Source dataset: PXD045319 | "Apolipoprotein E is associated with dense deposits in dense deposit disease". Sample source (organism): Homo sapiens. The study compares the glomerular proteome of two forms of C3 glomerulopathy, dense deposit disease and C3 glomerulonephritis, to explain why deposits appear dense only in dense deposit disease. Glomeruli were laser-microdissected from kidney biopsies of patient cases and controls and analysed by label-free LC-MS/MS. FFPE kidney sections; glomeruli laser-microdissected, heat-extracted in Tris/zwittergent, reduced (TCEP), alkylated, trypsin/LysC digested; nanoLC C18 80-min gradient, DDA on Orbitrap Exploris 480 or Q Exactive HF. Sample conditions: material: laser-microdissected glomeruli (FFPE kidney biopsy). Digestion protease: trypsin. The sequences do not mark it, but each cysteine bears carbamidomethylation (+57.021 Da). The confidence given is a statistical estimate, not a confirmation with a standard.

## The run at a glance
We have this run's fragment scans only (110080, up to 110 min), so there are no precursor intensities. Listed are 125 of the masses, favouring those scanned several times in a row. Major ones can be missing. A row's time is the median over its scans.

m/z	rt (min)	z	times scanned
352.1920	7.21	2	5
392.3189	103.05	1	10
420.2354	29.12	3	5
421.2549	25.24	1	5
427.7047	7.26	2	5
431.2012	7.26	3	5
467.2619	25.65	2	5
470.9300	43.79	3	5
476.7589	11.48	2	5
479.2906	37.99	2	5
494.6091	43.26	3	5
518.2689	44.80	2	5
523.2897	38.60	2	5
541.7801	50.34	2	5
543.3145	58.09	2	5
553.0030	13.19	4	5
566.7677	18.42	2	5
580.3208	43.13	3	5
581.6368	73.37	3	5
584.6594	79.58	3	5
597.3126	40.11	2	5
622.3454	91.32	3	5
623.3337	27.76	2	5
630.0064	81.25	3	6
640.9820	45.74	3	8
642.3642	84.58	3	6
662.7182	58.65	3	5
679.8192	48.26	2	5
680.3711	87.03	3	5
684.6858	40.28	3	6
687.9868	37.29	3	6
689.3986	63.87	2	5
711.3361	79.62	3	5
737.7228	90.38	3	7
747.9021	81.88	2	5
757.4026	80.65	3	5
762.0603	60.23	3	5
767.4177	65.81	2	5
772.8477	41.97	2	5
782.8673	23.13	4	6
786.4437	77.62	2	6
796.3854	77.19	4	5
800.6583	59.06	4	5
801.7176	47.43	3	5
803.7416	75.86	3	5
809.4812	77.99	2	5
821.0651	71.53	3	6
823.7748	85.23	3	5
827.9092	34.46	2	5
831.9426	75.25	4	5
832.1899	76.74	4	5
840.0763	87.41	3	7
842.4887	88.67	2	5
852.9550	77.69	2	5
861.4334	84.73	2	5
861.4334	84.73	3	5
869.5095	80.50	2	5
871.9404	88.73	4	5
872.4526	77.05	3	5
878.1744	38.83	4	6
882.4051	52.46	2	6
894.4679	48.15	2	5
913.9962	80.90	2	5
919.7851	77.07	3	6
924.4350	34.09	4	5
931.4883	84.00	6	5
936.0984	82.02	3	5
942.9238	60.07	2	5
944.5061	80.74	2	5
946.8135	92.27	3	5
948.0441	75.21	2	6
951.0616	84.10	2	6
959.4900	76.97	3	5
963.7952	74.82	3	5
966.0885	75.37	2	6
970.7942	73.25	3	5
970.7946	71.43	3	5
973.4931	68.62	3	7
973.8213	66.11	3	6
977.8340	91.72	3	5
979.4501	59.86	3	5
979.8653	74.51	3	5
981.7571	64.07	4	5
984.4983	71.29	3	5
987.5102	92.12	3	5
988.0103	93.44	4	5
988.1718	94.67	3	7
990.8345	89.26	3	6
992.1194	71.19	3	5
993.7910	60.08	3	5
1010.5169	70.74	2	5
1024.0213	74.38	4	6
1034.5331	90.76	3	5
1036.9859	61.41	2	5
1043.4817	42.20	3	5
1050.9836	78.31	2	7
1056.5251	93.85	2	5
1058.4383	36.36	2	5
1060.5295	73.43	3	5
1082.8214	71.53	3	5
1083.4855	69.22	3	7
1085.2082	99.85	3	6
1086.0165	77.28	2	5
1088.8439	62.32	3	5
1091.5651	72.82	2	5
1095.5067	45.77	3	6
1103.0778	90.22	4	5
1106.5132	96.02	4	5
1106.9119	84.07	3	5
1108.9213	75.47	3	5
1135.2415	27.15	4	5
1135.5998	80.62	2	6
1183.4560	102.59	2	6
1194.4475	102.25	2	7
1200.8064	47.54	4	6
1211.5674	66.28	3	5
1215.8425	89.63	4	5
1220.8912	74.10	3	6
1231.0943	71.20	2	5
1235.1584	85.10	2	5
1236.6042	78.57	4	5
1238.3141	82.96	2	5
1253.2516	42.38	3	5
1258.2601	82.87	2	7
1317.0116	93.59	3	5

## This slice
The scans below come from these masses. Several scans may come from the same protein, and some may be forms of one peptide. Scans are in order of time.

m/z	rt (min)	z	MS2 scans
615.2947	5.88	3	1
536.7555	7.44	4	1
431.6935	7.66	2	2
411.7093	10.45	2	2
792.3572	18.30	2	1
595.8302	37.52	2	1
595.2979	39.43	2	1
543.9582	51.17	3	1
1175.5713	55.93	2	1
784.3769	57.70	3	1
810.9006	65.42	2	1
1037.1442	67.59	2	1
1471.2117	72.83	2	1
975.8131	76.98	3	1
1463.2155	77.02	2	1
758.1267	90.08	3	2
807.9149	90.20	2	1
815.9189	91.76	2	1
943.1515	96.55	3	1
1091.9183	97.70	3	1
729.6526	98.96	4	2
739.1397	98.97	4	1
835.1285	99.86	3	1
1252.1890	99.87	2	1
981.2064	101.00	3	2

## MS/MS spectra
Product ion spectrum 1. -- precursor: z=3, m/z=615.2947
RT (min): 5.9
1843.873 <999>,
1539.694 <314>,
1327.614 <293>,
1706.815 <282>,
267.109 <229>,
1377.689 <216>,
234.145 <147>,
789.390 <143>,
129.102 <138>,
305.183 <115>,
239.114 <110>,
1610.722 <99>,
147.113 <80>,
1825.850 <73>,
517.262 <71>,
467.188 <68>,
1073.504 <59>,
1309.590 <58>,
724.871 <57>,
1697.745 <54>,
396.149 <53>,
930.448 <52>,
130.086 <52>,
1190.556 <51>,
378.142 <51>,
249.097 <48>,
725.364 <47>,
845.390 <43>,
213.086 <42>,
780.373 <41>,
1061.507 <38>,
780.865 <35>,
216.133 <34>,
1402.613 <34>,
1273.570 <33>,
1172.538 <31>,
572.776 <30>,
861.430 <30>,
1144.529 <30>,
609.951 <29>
Identified fragments: 147.113 [y1 +K]; 234.145 [y2 +S]; 305.183 [y3 +A]; 517.262 [y5 +PN[Deamidated]]; 930.448 [y9]; 1377.689 [y13]; 724.871 [y14++ +A]; 789.390 [y15++ +E]; 1706.815 [y16 +E]; 267.109 [b2 +HE]; 396.149 [b3 +E]; 467.188 [b4 +A]; 1327.614 [b12]; 1539.694 [b14 +PN[Deamidated]]; 1610.722 [b15 +A]; 129.102 [y1-H2O]; 130.086 [y1-NH3]; 216.133 [y2-H2O]; 845.390 [y16-NH3++]; 249.097 [b2-H2O]; 378.142 [b3-H2O]; 239.114 [a2]; 1843.873 [precursor]; 213.086 [int(PN[Deamidated])]
Peptide call: HEEAPGHRPTTNPN[Deamidated]ASK
How sure: 98%

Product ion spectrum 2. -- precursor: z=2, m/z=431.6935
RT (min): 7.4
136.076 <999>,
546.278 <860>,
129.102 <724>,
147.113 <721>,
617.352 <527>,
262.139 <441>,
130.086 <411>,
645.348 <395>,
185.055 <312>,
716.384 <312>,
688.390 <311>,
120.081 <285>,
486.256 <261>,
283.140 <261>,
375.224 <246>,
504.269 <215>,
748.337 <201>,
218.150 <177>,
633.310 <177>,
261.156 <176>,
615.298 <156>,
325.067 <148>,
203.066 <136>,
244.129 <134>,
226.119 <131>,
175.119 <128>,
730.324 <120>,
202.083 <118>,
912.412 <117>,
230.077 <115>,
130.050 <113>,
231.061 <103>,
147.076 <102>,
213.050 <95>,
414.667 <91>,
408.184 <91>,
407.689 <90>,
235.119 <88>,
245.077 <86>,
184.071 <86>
Identified fragments: 147.113 [y1 +K]; 262.139 [y2 +N[Deamidated]]; 375.224 [y3 +L]; 504.269 [y4 +E]; 633.310 [y5 +E]; 748.337 [y6 +D]; 230.077 [b2 +ND]; 129.102 [y1-H2O]; 130.086 [y1-NH3]; 244.129 [y2-H2O]; 486.256 [y4-H2O]; 615.298 [y5-H2O]; 730.324 [y6-H2O]; 213.050 [b2-NH3]; 202.083 [a2]
Peptide call: NDEELN[Deamidated]K
How sure: 98%

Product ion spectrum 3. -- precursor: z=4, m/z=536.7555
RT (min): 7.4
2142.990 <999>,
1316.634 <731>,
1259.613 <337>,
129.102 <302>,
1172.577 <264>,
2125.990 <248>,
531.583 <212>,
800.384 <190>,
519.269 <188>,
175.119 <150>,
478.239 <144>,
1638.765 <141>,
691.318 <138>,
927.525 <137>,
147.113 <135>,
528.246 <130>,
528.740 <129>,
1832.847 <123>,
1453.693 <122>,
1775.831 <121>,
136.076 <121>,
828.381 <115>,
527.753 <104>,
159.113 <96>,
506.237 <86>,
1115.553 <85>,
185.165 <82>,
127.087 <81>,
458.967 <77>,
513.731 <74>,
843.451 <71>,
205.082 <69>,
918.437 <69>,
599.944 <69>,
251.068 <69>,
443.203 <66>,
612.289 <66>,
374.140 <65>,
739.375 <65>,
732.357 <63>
Identified fragments: 175.119 [y1 +R]; 843.451 [y8]; 1115.553 [y11 +SGQ]; 1172.577 [y12 +G]; 1259.613 [y13 +S]; 1316.634 [y14 +G]; 1453.693 [y15 +H]; 1638.765 [y17 +GQ]; 1775.831 [y18 +H]; 1832.847 [y19 +G]; 458.967 [y19++++]; 506.237 [b5]; 691.318 [b7 +GQ]; 828.381 [b8 +H]; 443.203 [b9++ +G]; 478.239 [a5]; 800.384 [a8]
Peptide call: [Gln->pyro-Glu]-QSLGHGQHGSGSGQSPSPSRGR
How sure: 90%

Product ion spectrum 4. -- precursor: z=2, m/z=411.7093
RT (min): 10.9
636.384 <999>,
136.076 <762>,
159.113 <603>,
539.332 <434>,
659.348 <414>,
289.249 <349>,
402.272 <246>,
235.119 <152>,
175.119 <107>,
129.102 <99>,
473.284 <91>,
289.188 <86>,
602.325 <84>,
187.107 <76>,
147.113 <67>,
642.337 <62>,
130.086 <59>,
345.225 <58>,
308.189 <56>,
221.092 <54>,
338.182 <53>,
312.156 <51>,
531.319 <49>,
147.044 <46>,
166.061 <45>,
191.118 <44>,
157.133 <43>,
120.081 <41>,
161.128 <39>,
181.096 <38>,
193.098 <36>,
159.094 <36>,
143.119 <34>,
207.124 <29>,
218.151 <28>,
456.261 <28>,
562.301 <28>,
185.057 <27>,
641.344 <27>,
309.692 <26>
Identified fragments: 175.119 [y1 +R]; 345.225 [y3 +GL]; 473.284 [y4 +Q]; 602.325 [y5 +E]; 659.348 [y6 +G]; 221.092 [b2 +YG]; 456.261 [y4-NH3]; 193.098 [a2]; 136.076 [Imm-Y]
Peptide call: YGEQGLR
How sure: 85%

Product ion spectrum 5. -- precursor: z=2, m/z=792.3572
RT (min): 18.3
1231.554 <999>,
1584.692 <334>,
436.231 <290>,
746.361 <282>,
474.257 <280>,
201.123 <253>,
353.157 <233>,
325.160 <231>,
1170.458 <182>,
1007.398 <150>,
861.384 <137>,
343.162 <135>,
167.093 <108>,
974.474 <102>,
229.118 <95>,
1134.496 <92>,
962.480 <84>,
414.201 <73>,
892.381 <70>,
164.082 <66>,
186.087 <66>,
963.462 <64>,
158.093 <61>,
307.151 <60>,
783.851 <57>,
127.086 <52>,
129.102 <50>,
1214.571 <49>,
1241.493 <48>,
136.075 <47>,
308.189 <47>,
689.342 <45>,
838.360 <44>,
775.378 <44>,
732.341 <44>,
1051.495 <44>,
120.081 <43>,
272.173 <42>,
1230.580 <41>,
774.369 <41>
Identified fragments: 272.173 [y2 +PR]; 689.342 [y6]; 746.361 [y7 +G]; 861.384 [y8 +N[Deamidated]]; 974.474 [y9 +L]; 1134.496 [y10 +C]; 1231.554 [y11 +P]; 353.157 [b4]; 838.360 [b8]; 158.093 [y1-NH3]; 325.160 [a4]; 783.851 [precursor-NH3++]; 201.123 [int(LN[Deamidated]-CO)]; 229.118 [int(LN[Deamidated])]
Peptide call: ASGHPCLN[Deamidated]GASCVPR
How sure: 99%

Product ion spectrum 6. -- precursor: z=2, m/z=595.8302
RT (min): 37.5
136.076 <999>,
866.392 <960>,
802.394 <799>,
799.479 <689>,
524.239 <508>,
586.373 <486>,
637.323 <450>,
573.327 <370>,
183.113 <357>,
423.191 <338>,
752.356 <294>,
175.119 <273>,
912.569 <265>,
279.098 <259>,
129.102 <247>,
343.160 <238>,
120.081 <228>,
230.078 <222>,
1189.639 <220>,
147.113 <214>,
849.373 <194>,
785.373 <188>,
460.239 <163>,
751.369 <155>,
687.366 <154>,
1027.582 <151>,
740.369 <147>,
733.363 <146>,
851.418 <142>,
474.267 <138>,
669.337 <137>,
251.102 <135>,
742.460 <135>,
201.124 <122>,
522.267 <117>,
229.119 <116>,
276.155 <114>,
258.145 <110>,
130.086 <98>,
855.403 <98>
Identified fragments: 175.119 [y1 +R]; 586.373 [y6]; 742.460 [y7 +K[Formyl]]; 799.479 [y8 +G]; 912.569 [y9 +L]; 1027.582 [y10 +D]; 279.098 [b2 +YD]; 733.363 [b7]; 251.102 [a2]; 136.076 [Imm-Y]
Peptide call: YDLGK[Formyl]GAAVIR
How sure: 90%

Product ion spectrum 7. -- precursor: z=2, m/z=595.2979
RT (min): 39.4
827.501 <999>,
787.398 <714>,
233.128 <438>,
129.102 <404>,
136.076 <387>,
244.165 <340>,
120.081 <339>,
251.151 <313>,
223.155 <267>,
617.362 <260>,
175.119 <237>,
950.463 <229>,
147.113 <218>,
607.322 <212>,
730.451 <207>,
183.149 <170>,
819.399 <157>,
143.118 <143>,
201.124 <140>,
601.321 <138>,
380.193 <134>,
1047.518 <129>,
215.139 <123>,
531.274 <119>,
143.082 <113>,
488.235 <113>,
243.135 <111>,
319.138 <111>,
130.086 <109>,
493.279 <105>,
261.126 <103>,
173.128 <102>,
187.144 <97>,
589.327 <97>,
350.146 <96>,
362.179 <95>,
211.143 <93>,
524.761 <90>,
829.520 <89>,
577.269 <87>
Identified fragments: 147.113 [y1 +K]; 244.165 [y2 +P]; 488.235 [y4 +DE]; 601.321 [y5 +L]; 787.398 [y6 +W]; 950.463 [y7 +Y]; 1047.518 [y8 +P]; 143.082 [b2 +AA]; 129.102 [y1-H2O]; 130.086 [y1-NH3]; 136.076 [Imm-Y]
Peptide call: AAPYWLDEPK
How sure: 99%
Another precursor seems to contribute: HLEINPDHPIVETLR, 3+, precursor 594.99. Ions: 175.119 [y1]; 251.151 [b2]; 380.193 [b3]; 493.279 [b4]; 607.322 [b5]; 617.362 [y5]; 730.451 [y6]; 819.399 [b7]; 827.501 [y7]

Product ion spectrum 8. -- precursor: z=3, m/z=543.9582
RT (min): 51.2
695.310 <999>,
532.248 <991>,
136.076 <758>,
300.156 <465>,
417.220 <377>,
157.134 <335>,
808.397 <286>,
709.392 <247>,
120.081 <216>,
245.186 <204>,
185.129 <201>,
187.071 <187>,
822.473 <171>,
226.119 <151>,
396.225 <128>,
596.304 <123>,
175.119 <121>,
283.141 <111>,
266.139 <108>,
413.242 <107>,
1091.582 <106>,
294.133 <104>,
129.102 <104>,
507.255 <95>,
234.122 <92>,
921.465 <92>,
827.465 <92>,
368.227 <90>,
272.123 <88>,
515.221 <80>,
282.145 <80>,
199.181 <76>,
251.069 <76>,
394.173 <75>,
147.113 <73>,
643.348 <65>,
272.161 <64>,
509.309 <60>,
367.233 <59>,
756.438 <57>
Identified fragments: 175.119 [y1 +R]; 417.220 [y4 +GNA]; 532.248 [y5 +N[Deamidated]]; 695.310 [y6 +Y]; 808.397 [y7 +L]; 1091.582 [y10 +GLL]; 185.129 [b2 +AL]; 596.304 [b6]; 709.392 [b7 +L]; 822.473 [b8 +L]; 515.221 [y5-NH3]; 157.134 [a2]; 226.119 [int(PQ)]; 283.141 [int(PQG)]; 396.225 [int(PQGL)]; 509.309 [int(PQGLL)]; 136.076 [Imm-Y]
Peptide call: ALEPQGLLLYN[Deamidated]GNAR
How sure: 99%

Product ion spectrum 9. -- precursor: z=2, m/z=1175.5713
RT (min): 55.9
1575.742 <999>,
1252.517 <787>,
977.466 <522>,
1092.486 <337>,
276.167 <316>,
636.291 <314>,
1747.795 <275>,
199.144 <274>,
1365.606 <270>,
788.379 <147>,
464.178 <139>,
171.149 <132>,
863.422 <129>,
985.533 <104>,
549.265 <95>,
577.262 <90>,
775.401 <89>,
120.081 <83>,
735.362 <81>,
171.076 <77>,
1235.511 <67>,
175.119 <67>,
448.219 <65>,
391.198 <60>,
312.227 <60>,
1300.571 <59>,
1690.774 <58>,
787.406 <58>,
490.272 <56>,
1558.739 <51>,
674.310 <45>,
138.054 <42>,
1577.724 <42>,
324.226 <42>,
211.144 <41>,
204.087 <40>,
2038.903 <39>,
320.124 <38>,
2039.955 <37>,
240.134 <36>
Identified fragments: 175.119 [y1 +R]; 276.167 [y2 +T]; 391.198 [y3 +D]; 448.219 [y4 +G]; 549.265 [y5 +T]; 636.291 [y6 +S]; 735.362 [y7 +V]; 863.422 [y8 +Q]; 977.466 [y9 +N]; 1092.486 [y10 +D]; 1252.517 [y11 +C]; 1365.606 [y12 +I]; 1575.742 [y14 +PL]; 788.379 [y14++]; 1690.774 [y15 +D]; 1747.795 [y16 +G]; 2038.903 [y19 +SGF]; 199.144 [b2 +VV]; 312.227 [b3 +I]; 775.401 [b8]; 985.533 [b10 +PL]; 1235.511 [y11-NH3]; 674.310 [y12-H2O++]; 171.149 [a2]; 211.144 [int(PL)]; 320.124 [int(FGD)]; 324.226 [int(PLI)]; 120.081 [Imm-F]
Peptide call: VVISGFGDPLICDNQVSTGDTR
How sure: 99%

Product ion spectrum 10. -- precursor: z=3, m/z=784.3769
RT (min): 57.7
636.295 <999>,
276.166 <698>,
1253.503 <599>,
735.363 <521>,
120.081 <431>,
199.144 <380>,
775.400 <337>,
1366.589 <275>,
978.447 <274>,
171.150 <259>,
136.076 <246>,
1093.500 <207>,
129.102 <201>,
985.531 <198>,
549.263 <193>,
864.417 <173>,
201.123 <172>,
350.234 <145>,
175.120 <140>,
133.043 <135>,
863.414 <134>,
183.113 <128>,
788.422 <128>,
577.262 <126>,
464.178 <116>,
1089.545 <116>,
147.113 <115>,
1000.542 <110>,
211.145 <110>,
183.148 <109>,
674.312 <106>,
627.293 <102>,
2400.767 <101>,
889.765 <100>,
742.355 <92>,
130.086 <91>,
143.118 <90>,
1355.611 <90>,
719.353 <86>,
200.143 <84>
Relative to scan 9, this peptide measures about 0.98 Da heavier. The peaks in common include that scan's b8, b10, y1, y2, y5, y6, y7 and y8. Shifted by that mass: that scan's y9 to 978.447, y11 to 1253.503, y12 to 1366.589.
Identified fragments: 175.120 [y1 +R]; 276.166 [y2 +T]; 549.263 [y5 +TGD]; 636.295 [y6 +S]; 735.363 [y7 +V]; 863.414 [y8 +Q]; 978.447 [y9 +N[Deamidated]]; 1253.503 [y11 +CD]; 1366.589 [y12 +I]; 199.144 [b2 +VV]; 775.400 [b8]; 985.531 [b10 +PL]; 171.150 [a2]; 183.113 [int(IS-H2O)]; 183.148 [int(PL-CO)]; 201.123 [int(IS)]; 211.145 [int(PL)]; 120.081 [Imm-F]; 133.043 [Imm-C(cam)]
Peptide call: VVISGFGDPLICDN[Deamidated]QVSTGDTR
How sure: 65%
Runners-up: VVISGFGDPLICDNQ[Deamidated]VSTGDTR (confidence 30%)
Positional isomers that this scan does not fully resolve.

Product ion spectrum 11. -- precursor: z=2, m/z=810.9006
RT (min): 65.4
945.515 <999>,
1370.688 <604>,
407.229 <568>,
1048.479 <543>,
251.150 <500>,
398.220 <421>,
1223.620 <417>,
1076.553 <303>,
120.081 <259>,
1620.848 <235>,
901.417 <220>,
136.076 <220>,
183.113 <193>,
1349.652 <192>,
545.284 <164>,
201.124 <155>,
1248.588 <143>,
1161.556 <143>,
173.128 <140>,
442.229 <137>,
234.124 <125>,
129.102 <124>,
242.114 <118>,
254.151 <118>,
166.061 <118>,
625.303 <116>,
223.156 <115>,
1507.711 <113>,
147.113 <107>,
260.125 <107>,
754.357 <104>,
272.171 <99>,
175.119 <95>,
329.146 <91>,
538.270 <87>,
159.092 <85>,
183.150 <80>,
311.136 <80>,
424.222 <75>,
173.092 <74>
Identified fragments: 147.113 [y1 +K]; 407.229 [y3 +PY]; 538.270 [y4 +M]; 625.303 [y5 +S]; 754.357 [y6 +E]; 901.417 [y7 +F]; 1048.479 [y8 +F]; 1161.556 [y9 +I]; 1248.588 [y10 +S]; 1349.652 [y11 +T]; 1507.711 [y13 +SA]; 201.124 [b2 +IS]; 129.102 [y1-H2O]; 183.113 [b2-H2O]; 254.151 [b3-H2O]; 442.229 [b5-H2O]; 173.128 [a2]; 173.092 [int(AT)]; 242.114 [int(SAT-H2O)]; 260.125 [int(SAT)]; 120.081 [Imm-F]; 136.076 [Imm-Y]
Peptide call: ISATSIFFESMPYK
How sure: 99%

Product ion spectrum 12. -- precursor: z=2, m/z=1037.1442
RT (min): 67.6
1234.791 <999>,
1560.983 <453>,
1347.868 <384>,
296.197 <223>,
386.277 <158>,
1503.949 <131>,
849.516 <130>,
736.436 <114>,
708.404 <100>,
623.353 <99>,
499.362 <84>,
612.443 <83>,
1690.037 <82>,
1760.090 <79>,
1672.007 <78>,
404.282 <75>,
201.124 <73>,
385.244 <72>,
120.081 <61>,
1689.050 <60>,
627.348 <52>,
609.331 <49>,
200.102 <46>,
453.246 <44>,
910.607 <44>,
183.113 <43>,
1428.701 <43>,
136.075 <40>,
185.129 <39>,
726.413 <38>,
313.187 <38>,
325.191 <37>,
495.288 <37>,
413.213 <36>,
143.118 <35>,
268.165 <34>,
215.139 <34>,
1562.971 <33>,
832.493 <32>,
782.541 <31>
Identified fragments: 386.277 [y3 +PK[Methyl]K]; 499.362 [y4 +L]; 612.443 [y5 +L]; 782.541 [y7 +AV]; 910.607 [y8 +Q]; 1234.791 [y11 +PNI]; 1347.868 [y12 +L]; 1503.949 [y14 +GV]; 1560.983 [y15 +G]; 1689.050 [y16 +Q]; 1760.090 [y17 +A]; 201.124 [b2 +VT]; 385.244 [b4 +IA]; 627.348 [b7 +QGG]; 726.413 [b8 +V]; 1672.007 [y16-NH3]; 183.113 [b2-H2O]; 296.197 [b3-H2O]; 495.288 [b5-H2O]; 609.331 [b7-H2O]; 708.404 [b8-H2O]; 185.129 [int(IA)]; 200.102 [int(AQ)]; 215.139 [int(TI)]; 313.187 [int(IAQ)]; 453.246 [int(PNIQ)]; 623.353 [int(PNIQAV)]
Peptide call: VTIAQGGVLPNIQAVLLPK[Methyl]K
How sure: 60%
Runners-up: VTIAQGGVLPNIQAVLLPKK[Methyl] (confidence 30%)
Positional isomers that this scan does not fully resolve.

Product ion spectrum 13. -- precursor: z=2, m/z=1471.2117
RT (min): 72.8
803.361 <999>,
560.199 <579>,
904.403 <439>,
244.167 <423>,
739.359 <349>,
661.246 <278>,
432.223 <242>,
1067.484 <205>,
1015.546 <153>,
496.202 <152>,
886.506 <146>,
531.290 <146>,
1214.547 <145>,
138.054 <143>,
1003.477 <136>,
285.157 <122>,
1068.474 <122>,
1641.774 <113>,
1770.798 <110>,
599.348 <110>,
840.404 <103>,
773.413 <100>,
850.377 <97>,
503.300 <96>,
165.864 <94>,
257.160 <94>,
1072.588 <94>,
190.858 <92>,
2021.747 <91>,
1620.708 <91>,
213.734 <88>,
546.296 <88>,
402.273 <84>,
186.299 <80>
Identified fragments: 244.167 [y2 +PK]; 803.361 [y7]; 904.403 [y8 +T]; 1067.484 [y9 +Y]; 1214.547 [y10 +F]; 1641.774 [y14]; 1770.798 [y15 +E]; 432.223 [b4]; 531.290 [b5 +V]; 773.413 [b7 +LE]; 886.506 [b8 +L]; 1015.546 [b9 +E]; 1072.588 [b10 +G]; 739.359 [y7-CH4SO]; 1003.477 [y9-CH4SO]; 503.300 [a5]; 285.157 [int(QGV)]; 560.199 [int(PEM[Oxidation]AD)]
Peptide call: VFQGVLELEGVEGQELFYTPEM[Oxidation]ADPK
How sure: 99%

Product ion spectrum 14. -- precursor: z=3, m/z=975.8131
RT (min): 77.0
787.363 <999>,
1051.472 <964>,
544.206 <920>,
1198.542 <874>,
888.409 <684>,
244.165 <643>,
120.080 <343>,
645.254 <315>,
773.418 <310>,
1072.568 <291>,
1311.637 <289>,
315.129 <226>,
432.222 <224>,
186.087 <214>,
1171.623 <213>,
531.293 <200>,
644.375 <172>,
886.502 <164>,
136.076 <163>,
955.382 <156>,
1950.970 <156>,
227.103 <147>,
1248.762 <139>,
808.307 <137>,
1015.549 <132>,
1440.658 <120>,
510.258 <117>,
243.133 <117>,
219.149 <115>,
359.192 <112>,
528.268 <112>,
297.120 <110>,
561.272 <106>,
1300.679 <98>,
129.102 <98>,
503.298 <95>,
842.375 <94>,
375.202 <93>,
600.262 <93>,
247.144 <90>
Against scan 13, the neutral mass is about 15.99 Da lighter. Shared peaks include scan 13's b4, b5, b7, b8, b9, b10 and y2. Moved by the same mass: that scan's y7 to 787.363, y8 to 888.409, y9 to 1051.472, y10 to 1198.542.
Identified fragments: 244.165 [y2 +PK]; 359.192 [y3 +D]; 561.272 [y5 +MA]; 787.363 [y7 +PE]; 888.409 [y8 +T]; 1051.472 [y9 +Y]; 1198.542 [y10 +F]; 1311.637 [y11 +L]; 1440.658 [y12 +E]; 247.144 [b2 +VF]; 375.202 [b3 +Q]; 432.222 [b4 +G]; 531.293 [b5 +V]; 644.375 [b6 +L]; 773.418 [b7 +E]; 886.502 [b8 +L]; 1015.549 [b9 +E]; 1072.568 [b10 +G]; 1171.623 [b11 +V]; 1300.679 [b12 +E]; 129.102 [y1-H2O]; 219.149 [a2]; 503.298 [a5]; 186.087 [int(QG)]; 227.103 [int(PE)]; 243.133 [int(LE)]; 297.120 [int(EGQ-H2O)]; 315.129 [int(EGQ)]; 544.206 [int(PEMAD)]; 120.080 [Imm-F]; 136.076 [Imm-Y]
Peptide call: VFQGVLELEGVEGQELFYTPEMADPK
How sure: 99%

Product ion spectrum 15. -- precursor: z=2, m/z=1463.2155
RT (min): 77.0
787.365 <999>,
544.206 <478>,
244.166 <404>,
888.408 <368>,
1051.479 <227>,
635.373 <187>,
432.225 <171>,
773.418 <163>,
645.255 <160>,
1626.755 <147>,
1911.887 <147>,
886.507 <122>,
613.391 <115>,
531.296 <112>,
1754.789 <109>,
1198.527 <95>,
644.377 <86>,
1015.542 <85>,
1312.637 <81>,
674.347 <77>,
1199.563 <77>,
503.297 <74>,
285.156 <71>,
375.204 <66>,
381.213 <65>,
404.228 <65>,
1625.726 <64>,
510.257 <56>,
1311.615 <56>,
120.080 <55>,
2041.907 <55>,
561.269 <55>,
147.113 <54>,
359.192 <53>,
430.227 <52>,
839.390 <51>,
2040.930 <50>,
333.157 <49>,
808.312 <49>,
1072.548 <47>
Same neutral mass as scan 14, in a different charge state and at about the same time. Shared peaks include scan 14's y2, y3, y5, y7, y8, y9, y10 and y11.
Identified fragments: 147.113 [y1 +K]; 244.166 [y2 +P]; 359.192 [y3 +D]; 430.227 [y4 +A]; 561.269 [y5 +M]; 787.365 [y7 +PE]; 888.408 [y8 +T]; 1051.479 [y9 +Y]; 1198.527 [y10 +F]; 1311.615 [y11 +L]; 1625.726 [y14 +GQE]; 1754.789 [y15 +E]; 375.204 [b3 +VFQ]; 432.225 [b4 +G]; 531.296 [b5 +V]; 644.377 [b6 +L]; 773.418 [b7 +E]; 886.507 [b8 +L]; 1015.542 [b9 +E]; 1072.548 [b10 +G]; 404.228 [a4]; 503.297 [a5]; 285.156 [int(QGV)]; 333.157 [int(FQG)]; 544.206 [int(PEMAD)]; 120.080 [Imm-F]
Peptide call: VFQGVLELEGVEGQELFYTPEMADPK
How sure: 99%

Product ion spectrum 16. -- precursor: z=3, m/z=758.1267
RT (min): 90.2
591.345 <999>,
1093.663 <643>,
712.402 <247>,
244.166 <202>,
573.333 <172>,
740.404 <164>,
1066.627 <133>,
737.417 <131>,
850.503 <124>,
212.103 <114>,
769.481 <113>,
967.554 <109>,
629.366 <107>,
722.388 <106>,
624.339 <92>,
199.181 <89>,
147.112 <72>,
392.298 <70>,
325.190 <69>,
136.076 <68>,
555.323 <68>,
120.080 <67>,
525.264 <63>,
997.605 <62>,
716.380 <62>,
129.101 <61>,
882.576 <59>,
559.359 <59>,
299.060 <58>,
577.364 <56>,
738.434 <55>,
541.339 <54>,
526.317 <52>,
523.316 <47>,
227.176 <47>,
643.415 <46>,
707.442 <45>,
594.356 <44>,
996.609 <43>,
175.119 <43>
Identified fragments: 147.112 [y1 +K]; 244.166 [y2 +P]; 769.481 [y7]; 882.576 [y8 +I]; 996.609 [y9 +N]; 1093.663 [y10 +P]; 227.176 [b2 +LL]; 541.339 [b6]; 967.554 [b11]; 1066.627 [b12 +V]; 129.101 [y1-H2O]; 707.442 [b8-H2O]; 199.181 [a2]; 525.264 [int(PNIQ[Deamidated]A)]; 624.339 [int(PNIQ[Deamidated]AV)]
Peptide call: LLGGVTIAQGGVLPNIQ[Deamidated]AVLLPK
How sure: 85%

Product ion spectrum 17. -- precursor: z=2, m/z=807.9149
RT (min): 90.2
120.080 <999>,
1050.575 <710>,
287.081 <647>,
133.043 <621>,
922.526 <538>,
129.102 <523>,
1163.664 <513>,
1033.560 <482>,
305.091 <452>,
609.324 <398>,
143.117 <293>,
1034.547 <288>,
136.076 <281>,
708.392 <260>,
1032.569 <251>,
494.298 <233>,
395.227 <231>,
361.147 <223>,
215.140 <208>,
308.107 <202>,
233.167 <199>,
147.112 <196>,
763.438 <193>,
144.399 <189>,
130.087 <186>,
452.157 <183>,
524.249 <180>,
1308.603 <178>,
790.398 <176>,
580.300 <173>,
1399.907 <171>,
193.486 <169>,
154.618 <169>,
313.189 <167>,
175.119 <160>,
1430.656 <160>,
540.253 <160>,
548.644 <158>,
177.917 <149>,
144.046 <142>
Identified fragments: 147.112 [y1 +K]; 395.227 [y3 +FT]; 494.298 [y4 +V]; 609.324 [y5 +D]; 708.392 [y6 +V]; 922.526 [y8 +TL]; 1050.575 [y9 +Q]; 1163.664 [y10 +I]; 305.091 [b3 +GSC]; 452.157 [b4 +F]; 129.102 [y1-H2O]; 130.087 [y1-NH3]; 1032.569 [y9-H2O]; 1033.560 [y9-NH3]; 287.081 [b3-H2O]; 215.140 [int(TL)]; 308.107 [int(CF)]; 120.080 [Imm-F]; 133.043 [Imm-C(cam)]
Peptide call: GSCFIQTLVDVFTK
How sure: 99%

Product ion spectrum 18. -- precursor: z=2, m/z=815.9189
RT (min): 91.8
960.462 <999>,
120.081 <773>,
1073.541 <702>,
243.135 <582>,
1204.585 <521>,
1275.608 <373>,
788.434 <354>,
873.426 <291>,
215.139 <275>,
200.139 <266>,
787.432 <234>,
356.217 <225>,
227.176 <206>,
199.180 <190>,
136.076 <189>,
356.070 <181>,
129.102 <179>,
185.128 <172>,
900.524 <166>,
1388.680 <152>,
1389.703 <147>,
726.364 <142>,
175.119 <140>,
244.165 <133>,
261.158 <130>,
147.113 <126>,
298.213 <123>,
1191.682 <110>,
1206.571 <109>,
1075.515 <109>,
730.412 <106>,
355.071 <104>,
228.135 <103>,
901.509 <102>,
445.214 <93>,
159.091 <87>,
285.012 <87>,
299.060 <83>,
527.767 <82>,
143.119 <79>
Identified fragments: 175.119 [y1 +R]; 726.364 [y5]; 873.426 [y6 +F]; 960.462 [y7 +S]; 1073.541 [y8 +L]; 1204.585 [y9 +M]; 1275.608 [y10 +A]; 243.135 [b2 +LE]; 356.217 [b3 +L]; 215.139 [a2]; 185.128 [int(LA)]; 445.214 [int(ELAM)]; 120.081 [Imm-F]
Peptide call: LELAMLSFFEQFR
How sure: 99%

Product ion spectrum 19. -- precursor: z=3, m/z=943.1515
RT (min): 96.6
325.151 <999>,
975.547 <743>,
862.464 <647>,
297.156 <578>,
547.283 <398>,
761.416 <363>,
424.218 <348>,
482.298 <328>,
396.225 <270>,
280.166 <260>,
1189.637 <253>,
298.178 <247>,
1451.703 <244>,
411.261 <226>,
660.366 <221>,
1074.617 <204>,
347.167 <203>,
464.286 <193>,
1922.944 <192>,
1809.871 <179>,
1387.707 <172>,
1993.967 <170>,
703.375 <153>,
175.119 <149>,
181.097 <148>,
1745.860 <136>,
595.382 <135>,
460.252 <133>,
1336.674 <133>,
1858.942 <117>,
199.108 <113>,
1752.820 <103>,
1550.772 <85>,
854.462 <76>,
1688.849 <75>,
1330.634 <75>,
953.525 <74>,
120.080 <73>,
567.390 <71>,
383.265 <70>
Identified fragments: 175.119 [y1 +R]; 347.167 [y3 +GD]; 460.252 [y4 +L]; 547.283 [y5 +S]; 660.366 [y6 +L]; 761.416 [y7 +T]; 862.464 [y8 +T]; 975.547 [y9 +L]; 1074.617 [y10 +V]; 1189.637 [y11 +D]; 1336.674 [y12 +M[Oxidation]]; 1451.703 [y13 +D]; 1550.772 [y14 +V]; 1752.820 [y16 +SD]; 1922.944 [y18 +LG]; 1993.967 [y19 +A]; 325.151 [b3 +[Gln->pyro-Glu]-QNV]; 424.218 [b4 +V]; 1387.707 [y13-CH4SO]; 1745.860 [y17-CH4SO]; 1858.942 [y18-CH4SO]; 703.375 [b7-H2O]; 297.156 [a3]; 396.225 [a4]; 181.097 [int(PT-H2O)]; 199.108 [int(PT)]; 280.166 [int(VPT-H2O)]; 298.178 [int(VPT)]; 411.261 [int(PTVL)]; 482.298 [int(PTVLA)]; 595.382 [int(PTVLAL)]
Peptide call: [Gln->pyro-Glu]-QNVVPTVLALGSDVDM[Oxidation]DVLTTLSLGDR
How sure: 99%

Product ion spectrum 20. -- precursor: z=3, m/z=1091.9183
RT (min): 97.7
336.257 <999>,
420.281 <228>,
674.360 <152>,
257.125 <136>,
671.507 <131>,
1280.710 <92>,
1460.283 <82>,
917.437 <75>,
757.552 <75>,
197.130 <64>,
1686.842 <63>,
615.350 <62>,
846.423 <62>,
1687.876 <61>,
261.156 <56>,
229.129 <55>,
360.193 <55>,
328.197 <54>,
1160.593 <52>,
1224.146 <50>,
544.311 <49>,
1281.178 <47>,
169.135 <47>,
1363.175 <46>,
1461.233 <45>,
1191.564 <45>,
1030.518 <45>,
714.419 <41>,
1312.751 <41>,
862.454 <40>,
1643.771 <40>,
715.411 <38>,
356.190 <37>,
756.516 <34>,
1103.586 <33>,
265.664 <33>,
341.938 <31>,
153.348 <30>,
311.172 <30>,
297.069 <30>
Identified fragments: 261.156 [y2 +NK]; 674.360 [y6]; 846.423 [y8 +GN[Deamidated]]; 917.437 [y9 +A]; 1030.518 [y10 +L]; 1686.842 [y16]; 356.190 [b5]; 328.197 [a5]
Peptide call: VGAGAPVYLAAVLEYLTAEILELAGN[Deamidated]AARDNK
How sure: 60%

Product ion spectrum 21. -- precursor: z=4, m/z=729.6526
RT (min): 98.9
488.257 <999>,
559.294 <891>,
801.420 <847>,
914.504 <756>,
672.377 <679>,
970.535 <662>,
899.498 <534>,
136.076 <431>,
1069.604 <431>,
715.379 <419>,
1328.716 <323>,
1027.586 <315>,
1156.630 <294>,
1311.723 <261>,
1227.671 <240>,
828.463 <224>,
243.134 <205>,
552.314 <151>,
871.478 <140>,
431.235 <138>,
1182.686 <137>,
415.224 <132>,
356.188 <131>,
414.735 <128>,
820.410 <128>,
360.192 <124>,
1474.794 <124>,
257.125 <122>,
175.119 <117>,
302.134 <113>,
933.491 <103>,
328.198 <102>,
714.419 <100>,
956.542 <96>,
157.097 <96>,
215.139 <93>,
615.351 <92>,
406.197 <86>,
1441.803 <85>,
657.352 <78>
Identified fragments: 175.119 [y1 +R]; 431.235 [y4 +NAA]; 488.257 [y5 +G]; 559.294 [y6 +A]; 672.377 [y7 +L]; 801.420 [y8 +E]; 914.504 [y9 +L]; 1027.586 [y10 +I]; 1156.630 [y11 +E]; 1227.671 [y12 +A]; 1328.716 [y13 +T]; 1441.803 [y14 +L]; 157.097 [b2 +VG]; 552.314 [b7]; 715.379 [b8 +Y]; 828.463 [b9 +L]; 899.498 [b10 +A]; 970.535 [b11 +A]; 1069.604 [b12 +V]; 1182.686 [b13 +L]; 1311.723 [b14 +E]; 1474.794 [b15 +Y]; 215.139 [int(LT)]; 243.134 [int(LE)]; 257.125 [int(NAA)]; 302.134 [int(TAE)]; 360.192 [int(PVY)]; 406.197 [int(LEY)]; 615.351 [int(PVYLAA)]; 136.076 [Imm-Y]
Peptide call: VGAGAPVYLAAVLEYLTAEILELAGNAAR
How sure: 99%

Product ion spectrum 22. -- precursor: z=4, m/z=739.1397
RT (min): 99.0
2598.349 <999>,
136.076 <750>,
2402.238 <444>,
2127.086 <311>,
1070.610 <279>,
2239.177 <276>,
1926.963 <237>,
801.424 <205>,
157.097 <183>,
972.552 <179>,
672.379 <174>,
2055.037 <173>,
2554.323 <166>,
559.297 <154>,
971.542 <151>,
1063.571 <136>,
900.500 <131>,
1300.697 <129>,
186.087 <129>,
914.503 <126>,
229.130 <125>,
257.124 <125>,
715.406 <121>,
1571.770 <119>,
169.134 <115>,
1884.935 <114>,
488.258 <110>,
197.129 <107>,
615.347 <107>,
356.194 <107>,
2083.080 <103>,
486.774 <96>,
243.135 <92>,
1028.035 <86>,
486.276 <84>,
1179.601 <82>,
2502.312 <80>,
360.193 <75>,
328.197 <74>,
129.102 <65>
Identified fragments: 488.258 [y5]; 559.297 [y6 +A]; 672.379 [y7 +L]; 801.424 [y8 +E]; 914.503 [y9 +L]; 1884.935 [y17]; 2055.037 [y19 +AV]; 1028.035 [y19++]; 2239.177 [y21 +LA]; 2402.238 [y22 +Y]; 2598.349 [y24 +PV]; 157.097 [b2 +VG]; 356.194 [b5 +AGA]; 1926.963 [b19]; 229.130 [y2-NH3]; 129.102 [a2]; 328.197 [a5]; 169.134 [int(PV-CO)]; 186.087 [int(NA)]; 197.129 [int(PV)]; 243.135 [int(EI)]; 257.124 [int(NAA)]; 360.193 [int(PVY)]; 615.347 [int(PVYLAA)]; 136.076 [Imm-Y]
Peptide call: VGAGAPVYLAAVLEYLTAEILELAGNAAR with a calcium ion in place of two protons (+37.947 Da); the site is not settled
How sure: 40%

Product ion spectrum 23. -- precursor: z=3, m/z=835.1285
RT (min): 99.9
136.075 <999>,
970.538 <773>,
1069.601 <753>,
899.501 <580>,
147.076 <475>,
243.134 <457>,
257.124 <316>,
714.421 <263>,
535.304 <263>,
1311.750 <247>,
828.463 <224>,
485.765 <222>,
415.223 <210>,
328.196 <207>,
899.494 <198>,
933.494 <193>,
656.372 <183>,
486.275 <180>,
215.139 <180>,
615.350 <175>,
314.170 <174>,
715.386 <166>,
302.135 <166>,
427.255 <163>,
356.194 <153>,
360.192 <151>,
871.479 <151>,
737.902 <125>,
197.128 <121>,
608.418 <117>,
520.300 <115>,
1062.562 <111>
Compared with scan 21, the neutral mass is about 412.22 Da lighter. The peaks in common include scan 21's b8, b9, b10, b11, b12 and b14. Moved by the same mass: scan 21's y6 to 147.076 (y2 here).
Identified fragments: 147.076 [y2 +AG]; 356.194 [b5]; 715.386 [b8 +PVY]; 828.463 [b9 +L]; 899.501 [b10 +A]; 970.538 [b11 +A]; 1069.601 [b12 +V]; 1311.750 [b14 +LE]; 328.196 [a5]; 197.128 [int(PV)]; 215.139 [int(LT)]; 243.134 [int(LE)]; 257.124 [int(GAGA)]; 302.135 [int(TAE)]; 314.170 [int(AEI)]; 360.192 [int(PVY)]; 415.223 [int(LTAE)]; 427.255 [int(AEIL)]; 615.350 [int(PVYLAA)]; 136.075 [Imm-Y]
Peptide call: VGAGAPVYLAAVLEYLTAEILELAG
How sure: 90%

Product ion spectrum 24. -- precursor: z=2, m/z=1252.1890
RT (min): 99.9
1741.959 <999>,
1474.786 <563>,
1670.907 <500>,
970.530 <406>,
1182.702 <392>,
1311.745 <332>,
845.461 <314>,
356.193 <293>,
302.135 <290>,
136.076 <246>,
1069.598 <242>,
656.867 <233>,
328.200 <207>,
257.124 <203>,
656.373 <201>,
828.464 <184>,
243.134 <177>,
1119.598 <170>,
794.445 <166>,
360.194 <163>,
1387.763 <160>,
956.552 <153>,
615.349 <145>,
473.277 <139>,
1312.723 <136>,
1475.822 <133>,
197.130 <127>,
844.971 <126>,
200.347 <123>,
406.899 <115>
Same neutral mass as scan 23, in a different charge state and at about the same time. Recurring here: scan 23's b5, b9, b11, b12 and b14.
Identified fragments: 356.193 [b5]; 828.464 [b9]; 970.530 [b11 +AA]; 1069.598 [b12 +V]; 1182.702 [b13 +L]; 1311.745 [b14 +E]; 1474.786 [b15 +Y]; 1670.907 [b17-H2O]; 1741.959 [b18-H2O]; 328.200 [a5]; 197.130 [int(PV)]; 243.134 [int(LE)]; 257.124 [int(GAGA)]; 302.135 [int(TAE)]; 360.194 [int(PVY)]; 473.277 [int(PVYL)]; 615.349 [int(PVYLAA)]; 136.076 [Imm-Y]
Peptide call: VGAGAPVYLAAVLEYLTAEILELAG
How sure: 90%

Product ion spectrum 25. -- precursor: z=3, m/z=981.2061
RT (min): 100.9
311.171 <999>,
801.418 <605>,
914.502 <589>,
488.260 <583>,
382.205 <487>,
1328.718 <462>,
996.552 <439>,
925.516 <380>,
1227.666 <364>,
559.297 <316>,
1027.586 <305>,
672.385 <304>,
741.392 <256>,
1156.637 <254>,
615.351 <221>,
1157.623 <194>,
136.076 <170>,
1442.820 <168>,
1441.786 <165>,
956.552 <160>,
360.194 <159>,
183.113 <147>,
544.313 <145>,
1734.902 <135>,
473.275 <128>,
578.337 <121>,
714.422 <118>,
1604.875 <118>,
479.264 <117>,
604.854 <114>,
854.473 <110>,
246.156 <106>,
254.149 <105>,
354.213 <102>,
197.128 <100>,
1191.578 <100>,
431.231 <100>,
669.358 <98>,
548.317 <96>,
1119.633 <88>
Relative to scan 21, the neutral mass is about 26.02 Da heavier. The peaks in common include that scan's y7, y8, y9, y10, y11, y12, y13 and y14. Shifted by that mass: that scan's b2 to 183.113, b7 to 578.337, b8 to 741.392, b9 to 854.473, b10 to 925.516.
Identified fragments: 246.156 [y2 +AR]; 431.231 [y4 +NA]; 488.260 [y5 +G]; 559.297 [y6 +A]; 672.385 [y7 +L]; 801.418 [y8 +E]; 914.502 [y9 +L]; 1027.586 [y10 +I]; 1156.637 [y11 +E]; 1227.666 [y12 +A]; 1328.718 [y13 +T]; 1441.786 [y14 +L]; 1604.875 [y15 +Y]; 183.113 [b2 +[Delta:H(2)C(2)]-VG]; 254.149 [b3 +A]; 311.171 [b4 +G]; 382.205 [b5 +A]; 479.264 [b6 +P]; 578.337 [b7 +V]; 741.392 [b8 +Y]; 854.473 [b9 +L]; 925.516 [b10 +A]; 996.552 [b11 +A]; 354.213 [a5]; 197.128 [int(PV)]; 360.194 [int(PVY)]; 473.275 [int(PVYL)]; 544.313 [int(PVYLA)]; 615.351 [int(PVYLAA)]; 136.076 [Imm-Y]
Peptide call: [Delta:H(2)C(2)]-VGAGAPVYLAAVLEYLTAEILELAGNAAR
How sure: 90%

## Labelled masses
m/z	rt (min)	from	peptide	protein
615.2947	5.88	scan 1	HEEAPGHRPTTNPN[Deamidated]ASK	CSRP1
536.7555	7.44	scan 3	[Gln->pyro-Glu]-QSLGHGQHGSGSGQSPSPSRGR	HRNR, a contaminant
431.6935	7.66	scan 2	NDEELN[Deamidated]K	H2AX (or a close relative)
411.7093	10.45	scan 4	YGEQGLR	-
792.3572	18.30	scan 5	ASGHPCLN[Deamidated]GASCVPR	AGRN
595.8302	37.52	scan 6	YDLGK[Formyl]GAAVIR	AGRN
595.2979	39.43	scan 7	AAPYWLDEPK	NFASC
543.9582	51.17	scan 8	ALEPQGLLLYN[Deamidated]GNAR	AGRN
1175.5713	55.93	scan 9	VVISGFGDPLICDNQVSTGDTR	AGRN
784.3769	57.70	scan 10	VVISGFGDPLICDN[Deamidated]QVSTGDTR (site uncertain)	AGRN
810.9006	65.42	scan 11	ISATSIFFESMPYK	SHMT1 (or a close relative)
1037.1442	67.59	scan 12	VTIAQGGVLPNIQAVLLPK[Methyl]K (site uncertain)	H2AX (or a close relative)
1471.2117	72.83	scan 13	VFQGVLELEGVEGQELFYTPEM[Oxidation]ADPK	AGRN
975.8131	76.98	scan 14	VFQGVLELEGVEGQELFYTPEMADPK	AGRN
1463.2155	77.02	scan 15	VFQGVLELEGVEGQELFYTPEMADPK	AGRN
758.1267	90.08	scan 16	LLGGVTIAQGGVLPNIQ[Deamidated]AVLLPK	H2AX (or a close relative)
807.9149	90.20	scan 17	GSCFIQTLVDVFTK	CASP14, a contaminant
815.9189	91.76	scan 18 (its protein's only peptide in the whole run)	LELAMLSFFEQFR	XPO7 (rests on one peptide)
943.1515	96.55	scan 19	[Gln->pyro-Glu]-QNVVPTVLALGSDVDM[Oxidation]DVLTTLSLGDR	COL6A2
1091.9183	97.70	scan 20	VGAGAPVYLAAVLEYLTAEILELAGN[Deamidated]AARDNK (uncertain)	H2AX (or a close relative), if the peptide is right
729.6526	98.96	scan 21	VGAGAPVYLAAVLEYLTAEILELAGNAAR	H2AX (or a close relative)
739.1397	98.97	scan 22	VGAGAPVYLAAVLEYLTAEILELAGNAAR with a calcium ion in place of two protons (+37.947 Da); the site is not settled (only a guess)	H2AX (or a close relative), if the peptide is right
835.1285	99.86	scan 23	VGAGAPVYLAAVLEYLTAEILELAG	H2AX (or a close relative)
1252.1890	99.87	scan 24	VGAGAPVYLAAVLEYLTAEILELAG	H2AX (or a close relative)
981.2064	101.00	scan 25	[Delta:H(2)C(2)]-VGAGAPVYLAAVLEYLTAEILELAGNAAR	H2AX (or a close relative)

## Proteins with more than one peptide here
- Scans 2, 12, 16, 21, 23, 24 and 25: 5 peptides of Histone H2AX (H2AX, P16104). These scans cover residues 44-72 and 90-120 of its 143 residues. Each could also come from a close relative. Scans 20 and 22 may belong here too.
- Scans 5, 6, 8, 9, 10, 13, 14 and 15: 5 peptides of Agrin (AGRN, O00468). These scans cover residues 92-113, 1133-1158, 1402-1416, 1704-1714 and 1825-1839 of its 2068 residues.